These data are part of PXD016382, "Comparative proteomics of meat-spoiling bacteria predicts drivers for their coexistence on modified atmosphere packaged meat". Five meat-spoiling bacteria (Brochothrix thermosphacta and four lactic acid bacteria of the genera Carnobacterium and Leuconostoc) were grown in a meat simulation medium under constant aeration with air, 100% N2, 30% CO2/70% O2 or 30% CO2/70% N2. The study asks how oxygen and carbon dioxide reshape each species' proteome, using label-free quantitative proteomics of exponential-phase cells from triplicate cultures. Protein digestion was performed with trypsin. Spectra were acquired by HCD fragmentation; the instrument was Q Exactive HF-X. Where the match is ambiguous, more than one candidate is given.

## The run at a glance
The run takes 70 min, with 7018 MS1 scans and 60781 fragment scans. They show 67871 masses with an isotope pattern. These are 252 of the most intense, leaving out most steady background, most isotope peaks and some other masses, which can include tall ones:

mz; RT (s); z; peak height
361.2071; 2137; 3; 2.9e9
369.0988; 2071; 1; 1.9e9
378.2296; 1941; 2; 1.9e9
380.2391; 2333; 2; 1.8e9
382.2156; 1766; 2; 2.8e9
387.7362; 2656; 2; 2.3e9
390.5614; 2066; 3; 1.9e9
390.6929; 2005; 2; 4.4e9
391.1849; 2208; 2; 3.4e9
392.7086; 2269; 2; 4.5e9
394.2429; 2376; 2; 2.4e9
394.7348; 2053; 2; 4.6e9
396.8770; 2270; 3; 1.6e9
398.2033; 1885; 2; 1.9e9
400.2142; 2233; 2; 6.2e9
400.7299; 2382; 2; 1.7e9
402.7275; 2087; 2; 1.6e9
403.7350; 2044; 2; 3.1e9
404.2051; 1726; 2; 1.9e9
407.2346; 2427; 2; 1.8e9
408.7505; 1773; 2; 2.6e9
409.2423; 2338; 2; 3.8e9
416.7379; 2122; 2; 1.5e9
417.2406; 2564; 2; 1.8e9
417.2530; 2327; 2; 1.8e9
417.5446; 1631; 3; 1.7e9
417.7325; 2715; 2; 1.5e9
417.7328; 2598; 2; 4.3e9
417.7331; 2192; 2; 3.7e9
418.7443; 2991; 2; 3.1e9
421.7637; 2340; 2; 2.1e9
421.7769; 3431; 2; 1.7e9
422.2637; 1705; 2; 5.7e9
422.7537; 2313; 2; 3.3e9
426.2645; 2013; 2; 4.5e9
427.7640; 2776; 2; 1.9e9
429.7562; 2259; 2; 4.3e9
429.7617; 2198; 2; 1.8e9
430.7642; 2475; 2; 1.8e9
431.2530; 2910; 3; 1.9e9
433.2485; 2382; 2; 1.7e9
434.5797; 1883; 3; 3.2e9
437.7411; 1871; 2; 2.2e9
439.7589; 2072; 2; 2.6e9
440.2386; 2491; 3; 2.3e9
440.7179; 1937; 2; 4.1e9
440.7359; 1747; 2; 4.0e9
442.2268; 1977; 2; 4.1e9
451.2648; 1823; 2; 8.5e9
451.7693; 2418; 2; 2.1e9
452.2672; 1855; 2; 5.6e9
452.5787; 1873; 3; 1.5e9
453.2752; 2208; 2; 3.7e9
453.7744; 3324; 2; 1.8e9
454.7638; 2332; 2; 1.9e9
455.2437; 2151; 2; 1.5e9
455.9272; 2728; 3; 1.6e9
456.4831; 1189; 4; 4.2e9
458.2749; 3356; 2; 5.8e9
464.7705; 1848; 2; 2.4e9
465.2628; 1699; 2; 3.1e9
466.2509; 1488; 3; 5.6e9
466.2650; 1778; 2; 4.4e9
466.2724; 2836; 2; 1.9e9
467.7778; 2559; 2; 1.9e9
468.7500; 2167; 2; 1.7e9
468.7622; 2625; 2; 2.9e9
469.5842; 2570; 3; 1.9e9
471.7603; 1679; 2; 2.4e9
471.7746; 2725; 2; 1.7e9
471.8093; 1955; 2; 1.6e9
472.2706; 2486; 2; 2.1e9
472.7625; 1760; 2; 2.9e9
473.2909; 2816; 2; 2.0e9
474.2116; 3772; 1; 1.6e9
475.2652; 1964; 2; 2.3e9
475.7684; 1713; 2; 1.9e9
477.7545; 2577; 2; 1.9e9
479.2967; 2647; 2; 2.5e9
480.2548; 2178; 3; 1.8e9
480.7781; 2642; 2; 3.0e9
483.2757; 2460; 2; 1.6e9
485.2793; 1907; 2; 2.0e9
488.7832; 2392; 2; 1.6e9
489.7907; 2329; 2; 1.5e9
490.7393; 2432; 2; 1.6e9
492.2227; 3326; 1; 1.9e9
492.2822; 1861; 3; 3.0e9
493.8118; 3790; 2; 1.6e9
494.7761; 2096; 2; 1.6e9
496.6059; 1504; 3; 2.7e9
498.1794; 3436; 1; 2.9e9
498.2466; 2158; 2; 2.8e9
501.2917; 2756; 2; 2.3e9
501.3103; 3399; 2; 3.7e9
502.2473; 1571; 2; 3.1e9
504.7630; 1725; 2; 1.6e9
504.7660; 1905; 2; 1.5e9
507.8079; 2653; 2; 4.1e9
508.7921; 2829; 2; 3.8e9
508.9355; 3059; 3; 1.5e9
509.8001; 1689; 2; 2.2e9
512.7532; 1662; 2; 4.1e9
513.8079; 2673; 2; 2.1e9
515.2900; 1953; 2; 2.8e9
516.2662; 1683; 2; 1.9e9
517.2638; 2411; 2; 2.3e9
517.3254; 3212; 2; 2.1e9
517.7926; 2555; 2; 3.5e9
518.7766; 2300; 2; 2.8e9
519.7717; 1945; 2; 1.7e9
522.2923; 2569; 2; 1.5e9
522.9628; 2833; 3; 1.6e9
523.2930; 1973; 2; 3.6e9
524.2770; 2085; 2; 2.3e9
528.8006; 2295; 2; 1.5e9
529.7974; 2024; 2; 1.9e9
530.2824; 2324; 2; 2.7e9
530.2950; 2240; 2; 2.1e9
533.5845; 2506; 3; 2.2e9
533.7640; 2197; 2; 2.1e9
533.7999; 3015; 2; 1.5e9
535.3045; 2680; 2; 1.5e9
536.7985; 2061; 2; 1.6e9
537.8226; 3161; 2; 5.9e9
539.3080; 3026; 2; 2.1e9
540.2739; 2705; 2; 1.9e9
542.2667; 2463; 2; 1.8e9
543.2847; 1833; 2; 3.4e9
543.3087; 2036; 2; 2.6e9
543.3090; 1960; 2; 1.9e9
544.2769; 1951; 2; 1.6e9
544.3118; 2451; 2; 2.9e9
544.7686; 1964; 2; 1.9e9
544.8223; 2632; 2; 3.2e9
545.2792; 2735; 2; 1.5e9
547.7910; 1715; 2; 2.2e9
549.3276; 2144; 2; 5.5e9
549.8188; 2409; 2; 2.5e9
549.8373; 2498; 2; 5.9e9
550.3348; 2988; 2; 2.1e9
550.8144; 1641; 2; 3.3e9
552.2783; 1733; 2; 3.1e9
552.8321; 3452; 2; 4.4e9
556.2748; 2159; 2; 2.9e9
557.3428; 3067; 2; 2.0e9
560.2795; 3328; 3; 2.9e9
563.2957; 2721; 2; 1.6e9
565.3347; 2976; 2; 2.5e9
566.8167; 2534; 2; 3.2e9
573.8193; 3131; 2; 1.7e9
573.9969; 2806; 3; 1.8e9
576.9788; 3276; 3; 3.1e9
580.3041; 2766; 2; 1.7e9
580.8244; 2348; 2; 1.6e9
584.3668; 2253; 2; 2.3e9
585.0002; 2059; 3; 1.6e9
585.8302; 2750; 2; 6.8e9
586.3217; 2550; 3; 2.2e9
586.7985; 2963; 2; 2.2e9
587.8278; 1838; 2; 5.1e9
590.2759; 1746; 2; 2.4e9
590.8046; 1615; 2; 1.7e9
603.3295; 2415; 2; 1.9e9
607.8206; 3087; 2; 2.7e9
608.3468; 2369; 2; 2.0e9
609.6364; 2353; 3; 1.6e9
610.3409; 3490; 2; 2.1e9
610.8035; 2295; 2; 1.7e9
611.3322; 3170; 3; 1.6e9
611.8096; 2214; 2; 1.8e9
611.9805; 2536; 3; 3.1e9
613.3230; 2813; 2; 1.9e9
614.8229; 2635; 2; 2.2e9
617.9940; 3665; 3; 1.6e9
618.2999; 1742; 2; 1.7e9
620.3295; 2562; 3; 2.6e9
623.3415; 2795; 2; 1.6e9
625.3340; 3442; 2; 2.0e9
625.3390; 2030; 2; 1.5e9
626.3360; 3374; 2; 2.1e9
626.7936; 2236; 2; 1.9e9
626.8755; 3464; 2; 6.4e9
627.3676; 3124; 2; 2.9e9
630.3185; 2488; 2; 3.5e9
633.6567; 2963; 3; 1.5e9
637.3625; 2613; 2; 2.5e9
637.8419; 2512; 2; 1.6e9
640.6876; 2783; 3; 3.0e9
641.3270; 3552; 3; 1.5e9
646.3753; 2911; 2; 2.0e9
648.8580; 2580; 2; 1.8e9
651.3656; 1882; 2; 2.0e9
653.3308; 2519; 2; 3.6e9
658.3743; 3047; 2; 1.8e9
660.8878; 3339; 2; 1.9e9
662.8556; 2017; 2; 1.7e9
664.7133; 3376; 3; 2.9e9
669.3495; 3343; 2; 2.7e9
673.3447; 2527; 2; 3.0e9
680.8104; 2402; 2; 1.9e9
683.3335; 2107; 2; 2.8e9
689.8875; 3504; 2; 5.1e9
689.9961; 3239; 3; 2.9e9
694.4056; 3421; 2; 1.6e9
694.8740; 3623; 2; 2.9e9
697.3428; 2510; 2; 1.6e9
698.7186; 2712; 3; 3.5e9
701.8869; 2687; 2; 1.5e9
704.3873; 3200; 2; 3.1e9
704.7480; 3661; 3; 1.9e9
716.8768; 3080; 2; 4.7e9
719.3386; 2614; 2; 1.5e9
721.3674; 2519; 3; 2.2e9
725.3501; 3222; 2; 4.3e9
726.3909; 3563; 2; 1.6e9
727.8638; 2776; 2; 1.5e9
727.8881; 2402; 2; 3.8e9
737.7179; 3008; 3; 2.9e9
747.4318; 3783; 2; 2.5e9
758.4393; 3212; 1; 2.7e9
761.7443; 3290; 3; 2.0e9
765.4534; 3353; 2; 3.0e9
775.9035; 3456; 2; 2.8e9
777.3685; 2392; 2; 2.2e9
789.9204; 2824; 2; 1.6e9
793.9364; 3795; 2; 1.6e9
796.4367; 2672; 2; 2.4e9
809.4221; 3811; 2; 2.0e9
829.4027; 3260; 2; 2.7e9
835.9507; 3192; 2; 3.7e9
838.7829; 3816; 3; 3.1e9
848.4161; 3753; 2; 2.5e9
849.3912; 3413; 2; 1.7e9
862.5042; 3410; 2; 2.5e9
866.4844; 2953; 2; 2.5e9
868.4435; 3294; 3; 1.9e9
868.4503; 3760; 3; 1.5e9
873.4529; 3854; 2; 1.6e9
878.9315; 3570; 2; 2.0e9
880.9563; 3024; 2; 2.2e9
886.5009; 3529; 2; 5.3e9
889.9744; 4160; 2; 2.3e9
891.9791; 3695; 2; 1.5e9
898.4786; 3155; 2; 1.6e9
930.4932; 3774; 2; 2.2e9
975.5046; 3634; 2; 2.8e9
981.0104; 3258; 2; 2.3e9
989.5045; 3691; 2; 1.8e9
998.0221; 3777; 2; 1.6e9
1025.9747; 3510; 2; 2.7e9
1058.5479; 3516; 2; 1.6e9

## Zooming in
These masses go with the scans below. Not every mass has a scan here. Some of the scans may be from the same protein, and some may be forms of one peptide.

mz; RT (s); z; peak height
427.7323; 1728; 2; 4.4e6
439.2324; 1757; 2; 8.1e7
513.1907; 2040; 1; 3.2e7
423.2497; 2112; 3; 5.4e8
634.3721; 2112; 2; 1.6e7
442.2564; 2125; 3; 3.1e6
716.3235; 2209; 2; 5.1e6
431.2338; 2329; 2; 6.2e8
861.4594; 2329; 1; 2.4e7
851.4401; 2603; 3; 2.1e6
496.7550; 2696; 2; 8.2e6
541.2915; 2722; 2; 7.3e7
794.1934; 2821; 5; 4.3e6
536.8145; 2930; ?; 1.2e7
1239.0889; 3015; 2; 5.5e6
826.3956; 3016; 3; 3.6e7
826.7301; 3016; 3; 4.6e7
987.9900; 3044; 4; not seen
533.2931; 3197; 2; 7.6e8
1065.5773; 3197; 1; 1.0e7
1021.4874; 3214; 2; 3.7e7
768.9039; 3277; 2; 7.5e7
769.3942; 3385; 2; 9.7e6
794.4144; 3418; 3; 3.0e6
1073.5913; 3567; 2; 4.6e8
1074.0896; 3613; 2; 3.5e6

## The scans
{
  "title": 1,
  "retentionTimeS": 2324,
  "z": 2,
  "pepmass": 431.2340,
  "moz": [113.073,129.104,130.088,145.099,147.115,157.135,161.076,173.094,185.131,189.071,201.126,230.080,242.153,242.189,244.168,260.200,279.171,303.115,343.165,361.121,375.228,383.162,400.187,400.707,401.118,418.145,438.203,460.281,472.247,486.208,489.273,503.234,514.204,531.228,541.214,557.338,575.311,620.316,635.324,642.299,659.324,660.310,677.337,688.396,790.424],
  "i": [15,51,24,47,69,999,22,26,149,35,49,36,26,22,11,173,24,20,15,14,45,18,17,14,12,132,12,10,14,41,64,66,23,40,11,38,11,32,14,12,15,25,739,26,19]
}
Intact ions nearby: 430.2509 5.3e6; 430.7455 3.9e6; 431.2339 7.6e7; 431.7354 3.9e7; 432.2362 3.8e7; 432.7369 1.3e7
Ranked matches:
1. AIGMNDLK | secure
Source protein: Elongation factor P (efp, A0AB35G1P6)
Identified fragments:
129.104 → y1-H2O
130.088 → y1-NH3
147.115 → y1
157.135 → a2
161.076 → int GM-CO
185.131 → b2
189.071 → int GM
230.080 → int ND
242.153 → b3
242.189 → y2-H2O
260.200 → y2
303.115 → int GMN
343.165 → int NDL
361.121 → int MND
375.228 → y3
418.145 → int GMND
472.247 → y4-NH3
489.273 → y4
620.316 → y5
659.324 → y6-H2O
660.310 → y6-NH3
677.337 → y6
790.424 → y7

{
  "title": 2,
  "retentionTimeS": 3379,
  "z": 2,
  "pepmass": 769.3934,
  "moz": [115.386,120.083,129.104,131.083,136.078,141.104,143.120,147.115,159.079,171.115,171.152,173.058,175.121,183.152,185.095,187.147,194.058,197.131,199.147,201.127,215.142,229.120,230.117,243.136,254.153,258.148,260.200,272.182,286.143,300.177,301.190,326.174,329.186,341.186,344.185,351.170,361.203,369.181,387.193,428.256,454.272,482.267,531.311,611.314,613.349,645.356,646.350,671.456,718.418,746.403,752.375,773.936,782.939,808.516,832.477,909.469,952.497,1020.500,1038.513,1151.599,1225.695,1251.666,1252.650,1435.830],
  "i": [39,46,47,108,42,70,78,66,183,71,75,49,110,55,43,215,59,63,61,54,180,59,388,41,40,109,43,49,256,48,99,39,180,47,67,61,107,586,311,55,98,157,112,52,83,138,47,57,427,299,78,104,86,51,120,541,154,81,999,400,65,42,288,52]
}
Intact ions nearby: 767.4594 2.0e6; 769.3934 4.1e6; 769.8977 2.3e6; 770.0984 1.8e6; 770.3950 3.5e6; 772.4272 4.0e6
Ranked matches:
1. N[+0.9840]GLTIEYTNGLWR | secure
Source protein: Elongation factor P (efp, A0AB35G1P6)
Identified fragments:
136.078 → imm. Y
143.120 → int GL-CO
171.115 → int GL
173.058 → b2
175.121 → y1
187.147 → int LT-CO
197.131 → int LT-H2O
215.142 → int LT
243.136 → int IE
258.148 → a3
286.143 → b3
300.177 → int LW
326.174 → int TIE-H2O
344.185 → int TIE
361.203 → y2
369.181 → b4-H2O
387.193 → b4
482.267 → b5-H2O
531.311 → y4
611.314 → b6-H2O
645.356 → y5
746.403 → y6
909.469 → y7
1020.500 → y8-H2O
1038.513 → y8
1151.599 → y9
1252.650 → y10

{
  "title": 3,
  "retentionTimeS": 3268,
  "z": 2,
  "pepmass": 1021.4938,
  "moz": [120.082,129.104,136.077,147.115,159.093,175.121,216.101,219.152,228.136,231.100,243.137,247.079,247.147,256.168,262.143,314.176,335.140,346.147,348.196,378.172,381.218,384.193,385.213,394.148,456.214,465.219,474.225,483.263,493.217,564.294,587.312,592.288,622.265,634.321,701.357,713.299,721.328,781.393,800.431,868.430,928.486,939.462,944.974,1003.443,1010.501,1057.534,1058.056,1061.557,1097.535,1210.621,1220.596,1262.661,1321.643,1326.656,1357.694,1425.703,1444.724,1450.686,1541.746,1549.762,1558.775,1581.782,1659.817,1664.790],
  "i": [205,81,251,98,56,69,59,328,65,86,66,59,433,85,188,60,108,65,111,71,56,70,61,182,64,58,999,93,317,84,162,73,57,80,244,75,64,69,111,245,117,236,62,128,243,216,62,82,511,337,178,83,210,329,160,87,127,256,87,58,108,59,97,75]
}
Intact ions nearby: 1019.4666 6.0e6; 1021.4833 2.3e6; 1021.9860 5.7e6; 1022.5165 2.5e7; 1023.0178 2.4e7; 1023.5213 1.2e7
Ranked matches:
1. VFMDVETYEQVNLPDDK | probable
Source protein: Elongation factor P (efp, A0AB35G1P6)
Identified fragments:
120.082 → imm. F
129.104 → y1-H2O
136.077 → imm. Y
147.115 → y1
219.152 → a2
228.136 → int QV
231.100 → int ET
247.079 → int MD
247.147 → b2
262.143 → y2
346.147 → int MDV
394.148 → int FMD
456.214 → y4-H2O
474.225 → y4
493.217 → b4
564.294 → a5
587.312 → y5
592.288 → b5
701.357 → y6
721.328 → b6
800.431 → y7
928.486 → y8
1057.534 → y9
1220.596 → y10
1321.643 → y11
1450.686 → y12
1549.762 → y13
1664.790 → y14

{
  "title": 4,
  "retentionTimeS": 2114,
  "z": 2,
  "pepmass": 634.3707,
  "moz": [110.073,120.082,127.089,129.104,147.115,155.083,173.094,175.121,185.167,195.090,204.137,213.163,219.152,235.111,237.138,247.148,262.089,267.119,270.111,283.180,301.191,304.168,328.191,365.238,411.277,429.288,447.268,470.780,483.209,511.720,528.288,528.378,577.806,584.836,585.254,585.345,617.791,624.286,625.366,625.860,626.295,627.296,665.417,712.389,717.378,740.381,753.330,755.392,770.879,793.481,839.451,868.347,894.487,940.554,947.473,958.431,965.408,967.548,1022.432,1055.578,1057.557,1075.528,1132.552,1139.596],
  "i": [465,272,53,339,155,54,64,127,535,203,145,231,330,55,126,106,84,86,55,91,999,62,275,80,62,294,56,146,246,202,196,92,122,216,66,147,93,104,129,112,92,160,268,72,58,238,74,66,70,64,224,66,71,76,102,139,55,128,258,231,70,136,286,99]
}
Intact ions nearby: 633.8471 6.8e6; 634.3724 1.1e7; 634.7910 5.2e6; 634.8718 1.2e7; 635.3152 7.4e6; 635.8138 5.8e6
Ranked matches:
1. VLDFQHVKPGK | secure
Source protein: Elongation factor P (efp, A0AB35G1P6)
Identified fragments:
110.073 → imm. H
120.082 → imm. F
127.089 → int PG-CO
129.104 → y1-H2O
147.115 → y1
155.083 → int PG
185.167 → a2
204.137 → y2
213.163 → b2
237.138 → int HV
283.180 → y3-H2O
301.191 → y3
328.191 → b3
411.277 → y4-H2O
429.288 → y4
470.780 → y8(2+)
528.288 → y9(2+)
584.836 → y10(2+)
625.366 → precursor-H2O(2+)
625.860 → precursor-NH3(2+)
665.417 → y6
712.389 → a6
740.381 → b6
793.481 → y7
839.451 → b7
940.554 → y8
967.548 → b8
1055.578 → y9
Probably mixed in: VFGPDETM[+15.9949]SNR/2 at m/z 634.79, with y1 175.121, b2 247.148, b3 304.168, y5 624.286, y6 753.330, y8 965.408, y9 1022.432

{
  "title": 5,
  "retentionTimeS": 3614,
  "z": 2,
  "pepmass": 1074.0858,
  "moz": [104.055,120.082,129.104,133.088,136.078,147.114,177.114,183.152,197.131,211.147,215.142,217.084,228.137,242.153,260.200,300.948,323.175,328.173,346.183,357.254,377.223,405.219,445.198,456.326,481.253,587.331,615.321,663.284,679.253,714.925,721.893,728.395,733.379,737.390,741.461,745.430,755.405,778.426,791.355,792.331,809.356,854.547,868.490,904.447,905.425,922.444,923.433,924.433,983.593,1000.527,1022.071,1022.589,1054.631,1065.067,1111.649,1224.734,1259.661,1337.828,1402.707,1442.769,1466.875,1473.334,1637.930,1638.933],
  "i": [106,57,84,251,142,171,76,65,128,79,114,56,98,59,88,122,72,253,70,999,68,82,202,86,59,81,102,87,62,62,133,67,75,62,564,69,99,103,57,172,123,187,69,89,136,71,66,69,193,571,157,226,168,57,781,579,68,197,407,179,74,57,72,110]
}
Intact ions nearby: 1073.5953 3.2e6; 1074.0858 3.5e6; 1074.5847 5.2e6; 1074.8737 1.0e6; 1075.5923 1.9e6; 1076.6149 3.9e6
Ranked matches:
1. ITMYGNEILGAELPSTVPLK picked at isotope +1 | probable
Source protein: Elongation factor P (efp, A0AB35G1P6)
Identified fragments:
104.055 → imm. M
129.104 → y1-H2O
136.078 → imm. Y
147.114 → y1
183.152 → int LP-CO
197.131 → b2-H2O
211.147 → int LP
215.142 → b2
242.153 → int LGA
260.200 → y2
328.173 → b3-H2O
346.183 → b3
357.254 → y3
456.326 → y4
663.284 → b6-NH3
741.461 → y7
791.355 → b7-H2O
792.331 → b7-NH3
809.356 → b7
854.547 → y8
905.425 → b8-NH3
922.444 → b8
983.593 → y9
1054.631 → y10
1065.067 → precursor-NH3(2+)
1111.649 → y11
1224.734 → y12
1337.828 → y13
1466.875 → y14
1637.930 → y16
1638.933 → y16 M+1

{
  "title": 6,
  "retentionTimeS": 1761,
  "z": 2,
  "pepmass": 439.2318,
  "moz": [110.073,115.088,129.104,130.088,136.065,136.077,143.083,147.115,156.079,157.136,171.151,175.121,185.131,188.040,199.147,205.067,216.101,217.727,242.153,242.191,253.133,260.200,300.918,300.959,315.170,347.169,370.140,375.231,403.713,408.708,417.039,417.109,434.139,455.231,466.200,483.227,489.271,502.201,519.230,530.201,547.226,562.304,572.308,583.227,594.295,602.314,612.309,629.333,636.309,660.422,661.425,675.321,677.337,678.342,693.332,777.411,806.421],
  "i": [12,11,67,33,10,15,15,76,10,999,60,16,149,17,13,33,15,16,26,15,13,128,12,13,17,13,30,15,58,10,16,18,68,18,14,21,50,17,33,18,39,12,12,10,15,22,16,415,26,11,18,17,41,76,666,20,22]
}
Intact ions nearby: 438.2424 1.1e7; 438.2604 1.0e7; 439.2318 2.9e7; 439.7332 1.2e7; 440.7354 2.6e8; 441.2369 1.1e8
Compared with scan 1, the neutral mass is about 16.00 Da heavier. Recurring here: scan 1's b2, b3, y1, y2, y3 and y4. Moved by the same mass: scan 1's y5 to 636.309, y6 to 693.332, y7 to 806.421.
Ranked matches:
1. AIGM[+15.9949]NDLK | secure
Source protein: Elongation factor P (efp, A0AB35G1P6)
Identified fragments:
129.104 → y1-H2O
130.088 → y1-NH3
147.115 → y1
157.136 → a2
185.131 → b2
205.067 → int GM[+15.9949]
242.153 → b3
242.191 → y2-H2O
260.200 → y2
315.170 → y6-CH4SO(2+)
347.169 → y6(2+)
375.231 → y3
403.713 → y7(2+)
434.139 → int GM[+15.9949]ND
489.271 → y4
572.308 → y5-CH4SO
629.333 → y6-CH4SO
636.309 → y5
675.321 → y6-H2O
693.332 → y6
806.421 → y7

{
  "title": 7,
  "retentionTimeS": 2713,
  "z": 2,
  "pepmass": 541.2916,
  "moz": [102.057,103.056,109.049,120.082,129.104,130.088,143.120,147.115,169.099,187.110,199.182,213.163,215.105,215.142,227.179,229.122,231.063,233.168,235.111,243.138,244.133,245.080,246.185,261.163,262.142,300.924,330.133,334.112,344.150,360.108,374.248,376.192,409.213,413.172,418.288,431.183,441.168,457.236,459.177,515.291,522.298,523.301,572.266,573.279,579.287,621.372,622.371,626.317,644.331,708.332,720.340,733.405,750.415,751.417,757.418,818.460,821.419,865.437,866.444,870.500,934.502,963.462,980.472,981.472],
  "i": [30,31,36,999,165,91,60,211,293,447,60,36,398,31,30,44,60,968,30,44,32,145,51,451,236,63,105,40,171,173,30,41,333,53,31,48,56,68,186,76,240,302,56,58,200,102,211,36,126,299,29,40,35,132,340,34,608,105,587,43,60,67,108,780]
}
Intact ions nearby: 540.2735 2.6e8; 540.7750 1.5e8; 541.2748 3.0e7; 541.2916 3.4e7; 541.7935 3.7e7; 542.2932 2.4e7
Ranked matches:
1. FLLEGM[+15.9949]EVK | secure
Source protein: Elongation factor P (efp, A0AB35G1P6)
Identified fragments:
102.057 → imm. E
120.082 → imm. F
129.104 → y1-H2O
130.088 → y1-NH3
147.115 → y1
233.168 → a2
246.185 → y2
261.163 → b2
334.112 → int EGM[+15.9949]
374.248 → b3
515.291 → y5-CH4SO
579.287 → y5
644.331 → y6-CH4SO
708.332 → y6
757.418 → y7-CH4SO
821.419 → y7
870.500 → y8-CH4SO
934.502 → y8
Probably mixed in: VDDEVLFDK/2 at m/z 540.27, with b2 215.105, y2 262.142, b3 330.133, y3 409.213, b4 459.177, y4 522.298, y5 621.372, y6 750.415, y7 865.437, y8 980.472

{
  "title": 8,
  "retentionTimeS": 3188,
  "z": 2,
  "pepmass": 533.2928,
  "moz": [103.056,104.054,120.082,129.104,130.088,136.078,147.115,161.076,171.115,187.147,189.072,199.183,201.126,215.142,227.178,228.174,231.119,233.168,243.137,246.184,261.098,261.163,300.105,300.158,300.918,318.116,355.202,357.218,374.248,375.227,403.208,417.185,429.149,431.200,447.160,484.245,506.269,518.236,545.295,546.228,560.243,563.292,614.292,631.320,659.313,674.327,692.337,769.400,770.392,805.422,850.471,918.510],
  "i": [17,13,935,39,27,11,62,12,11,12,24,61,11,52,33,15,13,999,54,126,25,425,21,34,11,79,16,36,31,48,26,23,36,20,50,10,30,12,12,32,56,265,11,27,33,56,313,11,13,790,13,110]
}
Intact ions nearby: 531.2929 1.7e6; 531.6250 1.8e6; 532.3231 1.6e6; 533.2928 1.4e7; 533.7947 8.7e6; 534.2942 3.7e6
Compared with scan 7, this peptide measures about 16.00 Da lighter. Shared peaks include that scan's b2, b3, y1 and y2. Shifted by that mass: that scan's y5 to 563.292, y6 to 692.337, y7 to 805.422, y8 to 918.510.
Ranked matches:
1. FLLEGMEVK | secure
Source protein: Elongation factor P (efp, A0AB35G1P6)
Identified fragments:
104.054 → imm. M
120.082 → imm. F
129.104 → y1-H2O
130.088 → y1-NH3
147.115 → y1
161.076 → int GM-CO
189.072 → int GM
199.183 → int LL-CO
215.142 → int LE-CO
227.178 → int LL
228.174 → y2-H2O
233.168 → a2
243.137 → int LE
246.184 → y2
261.163 → b2
300.105 → int EGM-H2O
300.158 → int LEG
318.116 → int EGM
357.218 → y3-H2O
374.248 → b3
375.227 → y3
417.185 → int GMEV
431.200 → int LEGM
447.160 → int EGME
506.269 → y4
563.292 → y5
674.327 → y6-H2O
692.337 → y6
805.422 → y7
918.510 → y8

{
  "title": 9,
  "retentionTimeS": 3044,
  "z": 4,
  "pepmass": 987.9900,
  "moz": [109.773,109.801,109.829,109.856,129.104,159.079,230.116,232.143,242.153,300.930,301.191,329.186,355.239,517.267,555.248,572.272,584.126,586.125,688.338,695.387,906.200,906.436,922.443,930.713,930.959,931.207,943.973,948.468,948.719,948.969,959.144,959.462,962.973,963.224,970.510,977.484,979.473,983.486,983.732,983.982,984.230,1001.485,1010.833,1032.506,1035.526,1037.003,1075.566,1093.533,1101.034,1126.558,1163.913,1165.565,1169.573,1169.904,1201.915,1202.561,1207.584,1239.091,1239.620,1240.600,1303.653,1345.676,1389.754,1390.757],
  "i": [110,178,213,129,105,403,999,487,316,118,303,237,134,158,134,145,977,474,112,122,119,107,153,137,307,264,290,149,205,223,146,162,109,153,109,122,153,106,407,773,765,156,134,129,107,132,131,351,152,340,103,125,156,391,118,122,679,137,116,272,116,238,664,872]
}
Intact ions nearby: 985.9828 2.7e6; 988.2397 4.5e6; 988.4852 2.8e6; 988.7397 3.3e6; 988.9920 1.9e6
Ranked matches:
1. TGAVNEVTFRPGDKFEQADITTRPMSYLYAENDGR | probable
Source protein: Elongation factor P (efp, A0AB35G1P6)
Identified fragments:
159.079 → b2
230.116 → b3
232.143 → y2
301.191 → a4
329.186 → b4
555.248 → b6-NH3
572.272 → b6
688.338 → b19(3+)
930.713 → y32(4+)
930.959 → y32(4+) M+1
931.207 → y32(4+) M+2
943.973 → y16(2+)
948.468 → y33(4+)
948.719 → y33(4+) M+1
948.969 → y33(4+) M+2
983.486 → precursor-H2O(4+)
983.732 → precursor-NH3(4+)
983.982 → precursor-NH3(4+) M+1
984.230 → precursor-NH3(4+) M+2
1001.485 → y17(2+)
1010.833 → y26(3+)
1037.003 → y18(2+)
1075.566 → b10
1093.533 → y28(3+)
1101.034 → y19(2+)
1126.558 → y29(3+)
1165.565 → y20(2+)
1169.573 → y30(3+)
1169.904 → y30(3+) M+1
1207.584 → y31(3+)
1239.091 → y21(2+)
1240.600 → y32(3+)

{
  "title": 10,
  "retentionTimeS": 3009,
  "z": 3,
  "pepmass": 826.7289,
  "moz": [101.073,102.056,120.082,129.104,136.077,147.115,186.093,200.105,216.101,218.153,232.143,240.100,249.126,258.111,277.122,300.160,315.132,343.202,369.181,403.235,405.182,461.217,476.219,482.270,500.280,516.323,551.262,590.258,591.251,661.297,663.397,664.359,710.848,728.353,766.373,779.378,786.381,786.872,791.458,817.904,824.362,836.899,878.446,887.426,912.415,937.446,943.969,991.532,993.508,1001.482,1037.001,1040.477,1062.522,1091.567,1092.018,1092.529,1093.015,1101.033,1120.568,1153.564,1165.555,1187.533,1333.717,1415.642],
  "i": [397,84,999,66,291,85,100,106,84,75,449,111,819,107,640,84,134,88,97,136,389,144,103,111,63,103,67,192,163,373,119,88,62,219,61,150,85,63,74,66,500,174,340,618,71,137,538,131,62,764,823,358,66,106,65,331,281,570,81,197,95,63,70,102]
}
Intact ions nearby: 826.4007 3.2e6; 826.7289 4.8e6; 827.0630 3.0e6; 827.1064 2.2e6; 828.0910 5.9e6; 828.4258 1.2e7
Ranked matches:
1. FEQADITTRPMSYLYAENDGR picked at isotope +1 | secure
Source protein: Elongation factor P (efp, A0AB35G1P6)
Identified fragments:
101.073 → imm. Q
102.056 → imm. E
120.082 → imm. F
136.077 → imm. Y
200.105 → int QA
232.143 → y2
240.100 → int EQ-H2O
249.126 → a2
258.111 → int EQ
277.122 → b2
300.160 → int ADI
315.132 → int QAD
405.182 → b3
461.217 → y4
476.219 → b4
590.258 → y5
591.251 → b5
661.297 → y6
786.381 → y13(2+)
824.362 → y7
836.899 → y14(2+)
887.426 → y15(2+)
937.446 → y8
943.969 → y16(2+)
1001.482 → y17(2+)
1037.001 → y18(2+)
1092.018 → y19-H2O(2+)
1092.529 → y19-H2O(2+) M+1
1101.033 → y19(2+)
1165.555 → y20(2+)
1415.642 → y12

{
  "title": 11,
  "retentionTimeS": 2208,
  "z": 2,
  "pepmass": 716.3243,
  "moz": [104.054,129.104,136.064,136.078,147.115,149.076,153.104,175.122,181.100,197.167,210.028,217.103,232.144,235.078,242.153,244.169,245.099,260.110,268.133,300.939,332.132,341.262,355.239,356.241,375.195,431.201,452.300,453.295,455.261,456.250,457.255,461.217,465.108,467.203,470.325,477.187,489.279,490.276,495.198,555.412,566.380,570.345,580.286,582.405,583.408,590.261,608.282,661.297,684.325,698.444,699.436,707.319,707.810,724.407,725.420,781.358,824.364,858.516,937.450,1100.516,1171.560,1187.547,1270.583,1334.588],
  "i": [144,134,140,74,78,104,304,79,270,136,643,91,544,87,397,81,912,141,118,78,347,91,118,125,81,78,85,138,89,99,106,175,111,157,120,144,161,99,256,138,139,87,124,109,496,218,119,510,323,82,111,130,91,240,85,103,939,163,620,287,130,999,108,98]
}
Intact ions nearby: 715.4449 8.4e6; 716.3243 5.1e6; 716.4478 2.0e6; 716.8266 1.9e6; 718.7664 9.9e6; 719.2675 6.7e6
Ranked matches:
1. PM[+15.9949]SYLYAENDGR | secure
Source protein: Elongation factor P (efp, A0AB35G1P6)
Identified fragments:
104.054 → imm. M
136.078 → imm. Y
175.122 → y1
181.100 → b2-CH4SO
217.103 → a2
232.144 → y2
235.078 → int M[+15.9949]S
245.099 → b2
268.133 → b3-CH4SO
332.132 → b3
431.201 → b4-CH4SO
461.217 → y4
467.203 → a4
477.187 → b4-H2O
495.198 → b4
580.286 → a5
590.261 → y5
608.282 → b5
661.297 → y6
684.325 → precursor-CH4SO(2+)
707.319 → precursor-H2O(2+)
707.810 → precursor-NH3(2+)
824.364 → y7
937.450 → y8
1100.516 → y9
1187.547 → y10
1270.583 → y11-CH4SO
1334.588 → y11

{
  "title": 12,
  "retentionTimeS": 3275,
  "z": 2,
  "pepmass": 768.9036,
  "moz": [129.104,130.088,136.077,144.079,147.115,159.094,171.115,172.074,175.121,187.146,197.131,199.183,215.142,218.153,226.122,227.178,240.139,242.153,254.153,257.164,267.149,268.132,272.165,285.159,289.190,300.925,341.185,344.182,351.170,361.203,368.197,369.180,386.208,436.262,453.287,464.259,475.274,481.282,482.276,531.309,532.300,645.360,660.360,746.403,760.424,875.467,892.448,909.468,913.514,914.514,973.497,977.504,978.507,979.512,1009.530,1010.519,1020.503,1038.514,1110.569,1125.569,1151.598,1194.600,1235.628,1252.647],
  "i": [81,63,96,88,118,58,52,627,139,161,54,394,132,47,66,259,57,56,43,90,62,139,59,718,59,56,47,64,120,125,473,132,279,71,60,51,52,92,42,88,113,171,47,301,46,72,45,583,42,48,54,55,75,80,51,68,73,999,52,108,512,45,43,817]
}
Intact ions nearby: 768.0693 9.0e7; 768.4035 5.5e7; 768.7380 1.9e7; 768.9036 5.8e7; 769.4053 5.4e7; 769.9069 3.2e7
Against scan 2, the neutral mass is about 0.98 Da lighter. Shared peaks include scan 2's y2, y4, y5, y6, y7, y8, y9 and y10. Moved by the same mass: scan 2's b2 to 172.074, b3 to 285.159, b4 to 386.208.
Ranked matches:
1. NGLTIEYTNGLWR | secure
Source protein: Elongation factor P (efp, A0AB35G1P6)
Identified fragments:
136.077 → imm. Y
144.079 → a2
159.094 → imm. W
171.115 → int GL
172.074 → b2
175.121 → y1
187.146 → int LT-CO
197.131 → int LT-H2O
215.142 → int LT
254.153 → int GLT-H2O
257.164 → a3
267.149 → b3-H2O
268.132 → b3-NH3
272.165 → int GLT
285.159 → b3
361.203 → y2
368.197 → b4-H2O
369.180 → b4-NH3
386.208 → b4
481.282 → b5-H2O
531.309 → y4
645.360 → y5
746.403 → y6
892.448 → b8
909.468 → y7
1020.503 → y8-H2O
1038.514 → y8
1151.598 → y9
1235.628 → y10-NH3
1252.647 → y10

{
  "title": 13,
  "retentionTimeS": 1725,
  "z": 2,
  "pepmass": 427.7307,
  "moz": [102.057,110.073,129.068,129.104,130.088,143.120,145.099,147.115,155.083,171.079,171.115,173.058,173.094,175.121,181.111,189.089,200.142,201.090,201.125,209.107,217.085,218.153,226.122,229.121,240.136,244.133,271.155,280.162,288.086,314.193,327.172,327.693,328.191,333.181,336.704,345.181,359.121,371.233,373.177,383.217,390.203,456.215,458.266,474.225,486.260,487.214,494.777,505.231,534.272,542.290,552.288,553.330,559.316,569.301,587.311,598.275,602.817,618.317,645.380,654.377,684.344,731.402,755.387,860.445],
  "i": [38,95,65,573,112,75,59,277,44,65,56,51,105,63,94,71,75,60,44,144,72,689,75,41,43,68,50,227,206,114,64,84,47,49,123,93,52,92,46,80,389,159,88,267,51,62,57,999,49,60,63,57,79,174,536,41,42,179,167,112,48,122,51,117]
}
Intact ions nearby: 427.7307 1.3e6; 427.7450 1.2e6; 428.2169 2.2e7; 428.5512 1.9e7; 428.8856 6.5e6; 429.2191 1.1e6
Ranked matches:
1. VAFFGDAK | probable
Source protein: Phage major capsid protein (KIJ12_06225, A0A9Q3SZ64)
Identified fragments:
129.104 → y1-H2O
130.088 → y1-NH3
143.120 → a2
147.115 → y1
171.115 → b2
200.142 → y2-H2O
201.125 → y2-NH3
218.153 → y2
333.181 → y3
373.177 → y4-NH3
390.203 → y4
684.344 → y6
755.387 → y7

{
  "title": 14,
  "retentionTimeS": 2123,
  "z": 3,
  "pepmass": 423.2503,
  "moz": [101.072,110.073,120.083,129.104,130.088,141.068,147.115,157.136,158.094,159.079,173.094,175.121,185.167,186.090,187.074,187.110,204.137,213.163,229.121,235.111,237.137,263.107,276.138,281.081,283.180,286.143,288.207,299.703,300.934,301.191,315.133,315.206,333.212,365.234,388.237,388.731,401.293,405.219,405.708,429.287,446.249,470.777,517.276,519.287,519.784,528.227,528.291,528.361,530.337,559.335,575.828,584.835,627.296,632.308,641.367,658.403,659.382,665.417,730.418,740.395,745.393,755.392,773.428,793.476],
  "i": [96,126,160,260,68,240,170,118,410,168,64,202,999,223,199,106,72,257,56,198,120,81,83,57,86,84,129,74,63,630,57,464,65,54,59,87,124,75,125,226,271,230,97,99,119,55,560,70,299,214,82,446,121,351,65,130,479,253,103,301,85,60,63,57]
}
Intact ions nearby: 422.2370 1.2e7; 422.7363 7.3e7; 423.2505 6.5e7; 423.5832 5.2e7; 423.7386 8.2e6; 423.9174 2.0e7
The same neutral mass as scan 4, in a different charge state and at about the same time. Recurring here: scan 4's y2, y3, y4, y6, y7, y8(2+), y9(2+) and y10(2+).
Ranked matches:
1. VLDFQHVKPGK | secure
Source protein: Elongation factor P (efp, A0AB35G1P6)
Identified fragments:
101.072 → imm. Q
110.073 → imm. H
120.083 → imm. F
129.104 → y1-H2O
130.088 → y1-NH3
147.115 → y1
185.167 → a2
187.110 → y2-NH3
204.137 → y2
213.163 → b2
229.121 → int LD
235.111 → int DF-CO
237.137 → int HV
263.107 → int DF
276.138 → int FQ
283.180 → y3-H2O
301.191 → y3
333.212 → y6(2+)
365.234 → int HVK
388.731 → y7-NH3(2+)
429.287 → y4
470.777 → y8(2+)
519.287 → y9-H2O(2+)
519.784 → y9-NH3(2+)
528.227 → int DFQH
528.291 → y9(2+)
528.361 → y5
575.828 → y10-H2O(2+)
584.835 → y10(2+)
665.417 → y6
793.476 → y7

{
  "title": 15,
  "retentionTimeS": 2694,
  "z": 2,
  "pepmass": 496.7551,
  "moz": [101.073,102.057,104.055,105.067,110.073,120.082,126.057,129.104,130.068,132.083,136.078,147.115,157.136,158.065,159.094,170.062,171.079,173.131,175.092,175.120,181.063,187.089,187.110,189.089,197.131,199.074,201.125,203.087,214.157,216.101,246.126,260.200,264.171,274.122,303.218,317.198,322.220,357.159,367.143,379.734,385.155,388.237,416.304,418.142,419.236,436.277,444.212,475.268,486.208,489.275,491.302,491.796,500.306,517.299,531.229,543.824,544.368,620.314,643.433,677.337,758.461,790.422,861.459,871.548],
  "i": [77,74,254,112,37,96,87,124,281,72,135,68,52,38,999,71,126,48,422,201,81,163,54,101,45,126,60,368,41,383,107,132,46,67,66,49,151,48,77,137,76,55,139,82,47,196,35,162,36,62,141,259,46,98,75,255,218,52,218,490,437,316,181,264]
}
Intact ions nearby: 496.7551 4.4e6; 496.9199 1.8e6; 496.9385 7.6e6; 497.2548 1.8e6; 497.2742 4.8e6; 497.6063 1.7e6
Compared with scan 1, this peptide measures about 131.04 Da heavier. Shared peaks include scan 1's y1, y2, y4, y5, y6 and y7.
Ranked matches:
1. MAIGMNDLK | secure
Source protein: Elongation factor P (efp, A0AB35G1P6)
Identified fragments:
104.055 → imm. M
129.104 → y1-H2O
147.115 → y1
175.092 → a2
203.087 → b2
260.200 → y2
418.142 → int GMND
489.275 → y4
620.314 → y5
677.337 → y6
790.422 → y7
861.459 → y8
Probably mixed in: ESWSQIDVQLKR/3 at m/z 496.94, with y1 175.120, y2 303.218, y3 416.304, y5 643.433, y6 758.461, y7 871.548

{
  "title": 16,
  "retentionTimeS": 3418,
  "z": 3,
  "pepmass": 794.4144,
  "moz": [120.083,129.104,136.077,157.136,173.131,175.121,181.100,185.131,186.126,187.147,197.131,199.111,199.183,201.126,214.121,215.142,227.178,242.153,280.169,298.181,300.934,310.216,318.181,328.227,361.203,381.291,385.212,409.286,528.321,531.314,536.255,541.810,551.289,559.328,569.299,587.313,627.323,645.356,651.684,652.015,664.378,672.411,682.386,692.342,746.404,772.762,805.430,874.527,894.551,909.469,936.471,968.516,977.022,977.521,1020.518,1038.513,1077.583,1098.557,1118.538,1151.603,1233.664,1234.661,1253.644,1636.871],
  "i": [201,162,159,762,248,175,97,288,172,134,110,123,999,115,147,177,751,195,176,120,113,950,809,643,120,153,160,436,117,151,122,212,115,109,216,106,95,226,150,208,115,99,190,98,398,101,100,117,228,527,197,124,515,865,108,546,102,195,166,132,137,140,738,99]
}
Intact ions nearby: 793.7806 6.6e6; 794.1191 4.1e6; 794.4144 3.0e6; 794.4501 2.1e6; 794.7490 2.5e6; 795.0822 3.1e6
Ranked matches:
1. AIGMNDLKN[+0.9840]GLTIEYTNGLWR picked at isotope +1 | favoured
2. AIGMN[+0.9840]DLKNGLTIEYTNGLWR picked at isotope +1 | outside chance
Source protein: Elongation factor P (efp, A0AB35G1P6)
Identified fragments for the leading candidate:
136.077 → imm. Y
157.136 → a2
175.121 → y1
185.131 → b2
242.153 → b3
310.216 → int LTI-H2O
328.227 → int LTI
361.203 → y2
531.314 → y4
645.356 → y5
746.404 → y6
909.469 → y7
1038.513 → y8
1098.557 → y19(2+)
1151.603 → y9

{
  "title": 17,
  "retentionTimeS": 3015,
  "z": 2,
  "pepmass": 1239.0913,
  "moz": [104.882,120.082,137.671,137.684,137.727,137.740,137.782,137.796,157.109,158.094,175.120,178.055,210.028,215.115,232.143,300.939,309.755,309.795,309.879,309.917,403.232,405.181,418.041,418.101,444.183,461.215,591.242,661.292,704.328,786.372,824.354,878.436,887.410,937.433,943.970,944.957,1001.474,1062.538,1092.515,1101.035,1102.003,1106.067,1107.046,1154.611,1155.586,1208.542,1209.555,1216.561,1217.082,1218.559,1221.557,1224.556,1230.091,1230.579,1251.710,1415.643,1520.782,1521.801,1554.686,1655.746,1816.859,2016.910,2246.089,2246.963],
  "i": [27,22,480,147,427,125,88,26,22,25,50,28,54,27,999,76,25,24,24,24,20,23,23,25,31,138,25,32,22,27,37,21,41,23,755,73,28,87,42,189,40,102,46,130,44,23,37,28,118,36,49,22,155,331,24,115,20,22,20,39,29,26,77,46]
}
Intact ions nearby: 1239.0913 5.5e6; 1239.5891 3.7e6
Compared with scan 9, this peptide measures about 1471.76 Da lighter. The peaks in common include scan 9's y2, y16(2+), y17(2+) and y19(2+).
Ranked matches:
1. FEQADITTRPMSYLYAENDGR | secure
Source protein: Elongation factor P (efp, A0AB35G1P6)
Identified fragments:
120.082 → imm. F
157.109 → y1-H2O
158.094 → y1-NH3
175.120 → y1
215.115 → y2-NH3
232.143 → y2
405.181 → b3
444.183 → y4-NH3
461.215 → y4
591.242 → b5
661.292 → y6
704.328 → b6
786.372 → y13(2+)
824.354 → y7
887.410 → y15(2+)
937.433 → y8
943.970 → y16(2+)
1001.474 → y17(2+)
1062.538 → b9
1092.515 → y19-NH3(2+)
1101.035 → y19(2+)
1230.091 → precursor-H2O(2+)
1230.579 → precursor-NH3(2+)
1415.643 → y12
1554.686 → y13-NH3
1655.746 → y14-NH3
1816.859 → b15
2016.910 → b17

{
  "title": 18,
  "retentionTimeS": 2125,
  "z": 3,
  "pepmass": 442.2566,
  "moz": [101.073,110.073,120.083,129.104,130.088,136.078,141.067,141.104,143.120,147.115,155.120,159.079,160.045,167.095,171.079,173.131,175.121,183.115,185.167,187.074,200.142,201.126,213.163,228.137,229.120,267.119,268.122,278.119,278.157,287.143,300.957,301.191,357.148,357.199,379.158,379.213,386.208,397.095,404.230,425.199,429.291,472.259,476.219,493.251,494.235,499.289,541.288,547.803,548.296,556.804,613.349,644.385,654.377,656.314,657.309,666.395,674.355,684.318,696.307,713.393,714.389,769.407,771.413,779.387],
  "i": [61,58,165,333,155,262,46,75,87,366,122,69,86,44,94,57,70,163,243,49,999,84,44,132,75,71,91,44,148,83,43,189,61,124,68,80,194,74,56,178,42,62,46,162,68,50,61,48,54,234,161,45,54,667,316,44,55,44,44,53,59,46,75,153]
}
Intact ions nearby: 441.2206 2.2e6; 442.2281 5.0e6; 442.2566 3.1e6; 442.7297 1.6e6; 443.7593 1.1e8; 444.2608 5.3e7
Compared with scan 14, the neutral mass is about 57.02 Da heavier. Recurring here: that scan's b2, y1, y3 and y4. Shifted by that mass, divided by the ion's charge: that scan's y8(2+) to 499.289, y9(2+) to 556.804, y10(2+) to 613.349.
Ranked matches:
1. VLDFQH[+57.0215]VKPGK | favoured
Source protein: Elongation factor P (efp, A0AB35G1P6), if the peptide is right
Identified fragments:
101.073 → imm. Q
110.073 → imm. H
120.083 → imm. F
129.104 → y1-H2O
130.088 → y1-NH3
147.115 → y1
185.167 → a2
213.163 → b2
301.191 → y3
429.291 → y4
499.289 → y8(2+)
547.803 → y9-H2O(2+)
556.804 → y9(2+)
613.349 → y10(2+)
779.387 → b6-H2O

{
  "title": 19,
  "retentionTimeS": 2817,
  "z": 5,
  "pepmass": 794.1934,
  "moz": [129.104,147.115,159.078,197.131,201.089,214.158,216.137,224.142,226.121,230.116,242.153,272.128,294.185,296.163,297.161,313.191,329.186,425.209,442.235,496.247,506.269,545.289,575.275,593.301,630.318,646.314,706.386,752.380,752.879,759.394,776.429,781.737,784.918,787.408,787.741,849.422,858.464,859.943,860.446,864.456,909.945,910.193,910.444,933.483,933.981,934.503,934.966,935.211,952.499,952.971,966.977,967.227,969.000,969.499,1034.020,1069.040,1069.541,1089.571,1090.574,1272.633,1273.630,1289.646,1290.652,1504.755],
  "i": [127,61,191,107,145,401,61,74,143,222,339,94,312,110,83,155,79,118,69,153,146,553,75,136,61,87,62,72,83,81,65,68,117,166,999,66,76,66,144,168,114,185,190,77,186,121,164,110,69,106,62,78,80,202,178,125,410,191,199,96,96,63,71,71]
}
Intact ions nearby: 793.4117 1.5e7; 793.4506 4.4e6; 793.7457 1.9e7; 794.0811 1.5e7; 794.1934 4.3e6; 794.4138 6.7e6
Ranked matches: unassigned

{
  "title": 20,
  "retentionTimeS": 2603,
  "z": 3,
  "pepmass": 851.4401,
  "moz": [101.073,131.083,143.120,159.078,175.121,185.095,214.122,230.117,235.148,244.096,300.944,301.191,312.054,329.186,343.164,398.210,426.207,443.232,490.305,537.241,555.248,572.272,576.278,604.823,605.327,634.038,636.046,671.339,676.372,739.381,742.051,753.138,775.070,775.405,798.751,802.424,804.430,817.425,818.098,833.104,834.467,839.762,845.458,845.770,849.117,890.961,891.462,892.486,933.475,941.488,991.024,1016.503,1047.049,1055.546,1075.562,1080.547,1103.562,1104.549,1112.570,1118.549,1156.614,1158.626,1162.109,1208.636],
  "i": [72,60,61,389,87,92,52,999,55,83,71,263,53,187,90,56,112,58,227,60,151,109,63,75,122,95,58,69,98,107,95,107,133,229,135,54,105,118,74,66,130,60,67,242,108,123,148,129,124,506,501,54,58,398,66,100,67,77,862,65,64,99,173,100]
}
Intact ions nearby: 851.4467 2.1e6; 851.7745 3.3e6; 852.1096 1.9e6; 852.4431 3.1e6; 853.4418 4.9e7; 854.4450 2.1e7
Against scan 9, this peptide measures about 1396.63 Da lighter. Shared peaks include scan 9's b2, b3, b4, b6 and b10. Shifted by that mass, divided by the ion's charge: that scan's y32(3+) to 775.070 (y20(3+) here).
Ranked matches:
1. TGAVNEVTFRPGDKFEQADITTR | secure
Source protein: Elongation factor P (efp, A0AB35G1P6)
Identified fragments:
101.073 → imm. Q
131.083 → a2
159.078 → b2
175.121 → y1
214.122 → int VN
230.117 → b3
244.096 → int NE
301.191 → a4
329.186 → b4
343.164 → int VNE
398.210 → int PGDK
426.207 → b5-NH3
443.232 → b5
490.305 → y4
555.248 → b6-NH3
572.272 → b6
604.823 → y10(2+)
605.327 → y5
671.339 → b7
676.372 → y6
739.381 → y13(2+)
775.070 → y20(3+)
775.405 → y20(3+) M+1
798.751 → y21(3+)
804.430 → y7
817.425 → y14(2+)
845.770 → precursor-NH3(3+)
890.961 → y15(2+)
891.462 → y15(2+) M+1
933.475 → y8
941.488 → y16(2+)
991.024 → y17(2+)
1055.546 → y18(2+)
1075.562 → b10
1080.547 → y9
1103.562 → y19-H2O(2+)
1112.570 → y19(2+)
1162.109 → y20(2+)
1208.636 → y10

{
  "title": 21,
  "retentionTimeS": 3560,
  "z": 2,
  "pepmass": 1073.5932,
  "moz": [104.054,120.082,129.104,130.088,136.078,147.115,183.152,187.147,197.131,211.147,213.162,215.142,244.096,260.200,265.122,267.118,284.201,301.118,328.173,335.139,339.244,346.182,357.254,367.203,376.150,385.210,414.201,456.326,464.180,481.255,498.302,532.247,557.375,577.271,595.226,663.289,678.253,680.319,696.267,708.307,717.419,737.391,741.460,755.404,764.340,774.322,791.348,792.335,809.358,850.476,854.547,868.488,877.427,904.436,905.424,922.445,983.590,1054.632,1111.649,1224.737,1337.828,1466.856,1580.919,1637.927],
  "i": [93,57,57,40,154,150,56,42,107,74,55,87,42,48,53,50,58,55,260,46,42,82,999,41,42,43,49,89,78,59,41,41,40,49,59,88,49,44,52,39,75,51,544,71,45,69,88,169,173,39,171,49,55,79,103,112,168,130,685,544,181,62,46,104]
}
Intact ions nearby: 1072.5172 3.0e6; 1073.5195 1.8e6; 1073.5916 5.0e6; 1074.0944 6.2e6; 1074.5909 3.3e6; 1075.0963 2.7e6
Ranked matches:
1. ITMYGNEILGAELPSTVPLK | secure
Source protein: Elongation factor P (efp, A0AB35G1P6)
Identified fragments:
104.054 → imm. M
129.104 → y1-H2O
130.088 → y1-NH3
136.078 → imm. Y
147.115 → y1
183.152 → int LP-CO
187.147 → a2
197.131 → b2-H2O
211.147 → int LP
215.142 → b2
244.096 → int NE
260.200 → y2
284.201 → int ILG
301.118 → int GNE
328.173 → b3-H2O
335.139 → int YGN
339.244 → y3-H2O
346.182 → b3
357.254 → y3
414.201 → int GNEI
456.326 → y4
464.180 → int YGNE
557.375 → y5
663.289 → b6-NH3
680.319 → b6
741.460 → y7
791.348 → b7-H2O
792.335 → b7-NH3
809.358 → b7
854.547 → y8
904.436 → b8-H2O
905.424 → b8-NH3
922.445 → b8
983.590 → y9
1054.632 → y10
1111.649 → y11
1224.737 → y12
1337.828 → y13
1466.856 → y14
1580.919 → y15
1637.927 → y16

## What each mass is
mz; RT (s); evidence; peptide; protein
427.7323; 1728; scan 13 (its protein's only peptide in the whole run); VAFFGDAK; Phage major capsid protein (A0A9Q3SZ64) (rests on one peptide)
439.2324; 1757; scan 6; AIGM[+15.9949]NDLK; efp
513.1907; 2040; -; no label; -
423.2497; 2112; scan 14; VLDFQHVKPGK; efp
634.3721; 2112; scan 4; VLDFQHVKPGK; efp
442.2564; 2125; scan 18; VLDFQH[+57.0215]VKPGK (uncertain); efp, if the peptide is right
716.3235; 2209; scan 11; PM[+15.9949]SYLYAENDGR; efp
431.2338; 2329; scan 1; AIGMNDLK; efp
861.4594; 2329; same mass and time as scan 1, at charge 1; AIGMNDLK; efp
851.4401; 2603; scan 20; TGAVNEVTFRPGDKFEQADITTR; efp
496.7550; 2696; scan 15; MAIGMNDLK; efp
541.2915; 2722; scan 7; FLLEGM[+15.9949]EVK; efp
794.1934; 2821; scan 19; no label; -
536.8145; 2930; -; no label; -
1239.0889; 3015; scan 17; FEQADITTRPMSYLYAENDGR; efp
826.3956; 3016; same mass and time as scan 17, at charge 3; FEQADITTRPMSYLYAENDGR; efp
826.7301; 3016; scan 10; FEQADITTRPMSYLYAENDGR picked at isotope +1; efp
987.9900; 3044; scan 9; TGAVNEVTFRPGDKFEQADITTRPMSYLYAENDGR; efp
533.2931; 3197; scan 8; FLLEGMEVK; efp
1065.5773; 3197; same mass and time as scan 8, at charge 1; FLLEGMEVK; efp
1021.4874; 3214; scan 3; VFMDVETYEQVNLPDDK; efp
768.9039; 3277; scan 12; NGLTIEYTNGLWR; efp
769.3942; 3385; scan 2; N[+0.9840]GLTIEYTNGLWR; efp
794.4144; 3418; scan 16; AIGMNDLKN[+0.9840]GLTIEYTNGLWR picked at isotope +1 (uncertain); efp
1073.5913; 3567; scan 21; ITMYGNEILGAELPSTVPLK; efp
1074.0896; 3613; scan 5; ITMYGNEILGAELPSTVPLK picked at isotope +1; efp

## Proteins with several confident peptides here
- Scans 1, 2, 3, 4, 5, 6, 7, 8, 9, 10, 11, 12, 14, 15, 16, 17, 20 and 21: 12 peptides of Elongation factor P (efp, A0AB35G1P6). These scans cover residues 1-33, 47-98 and 105-133 of its 186 residues. Scan 18 may belong here too.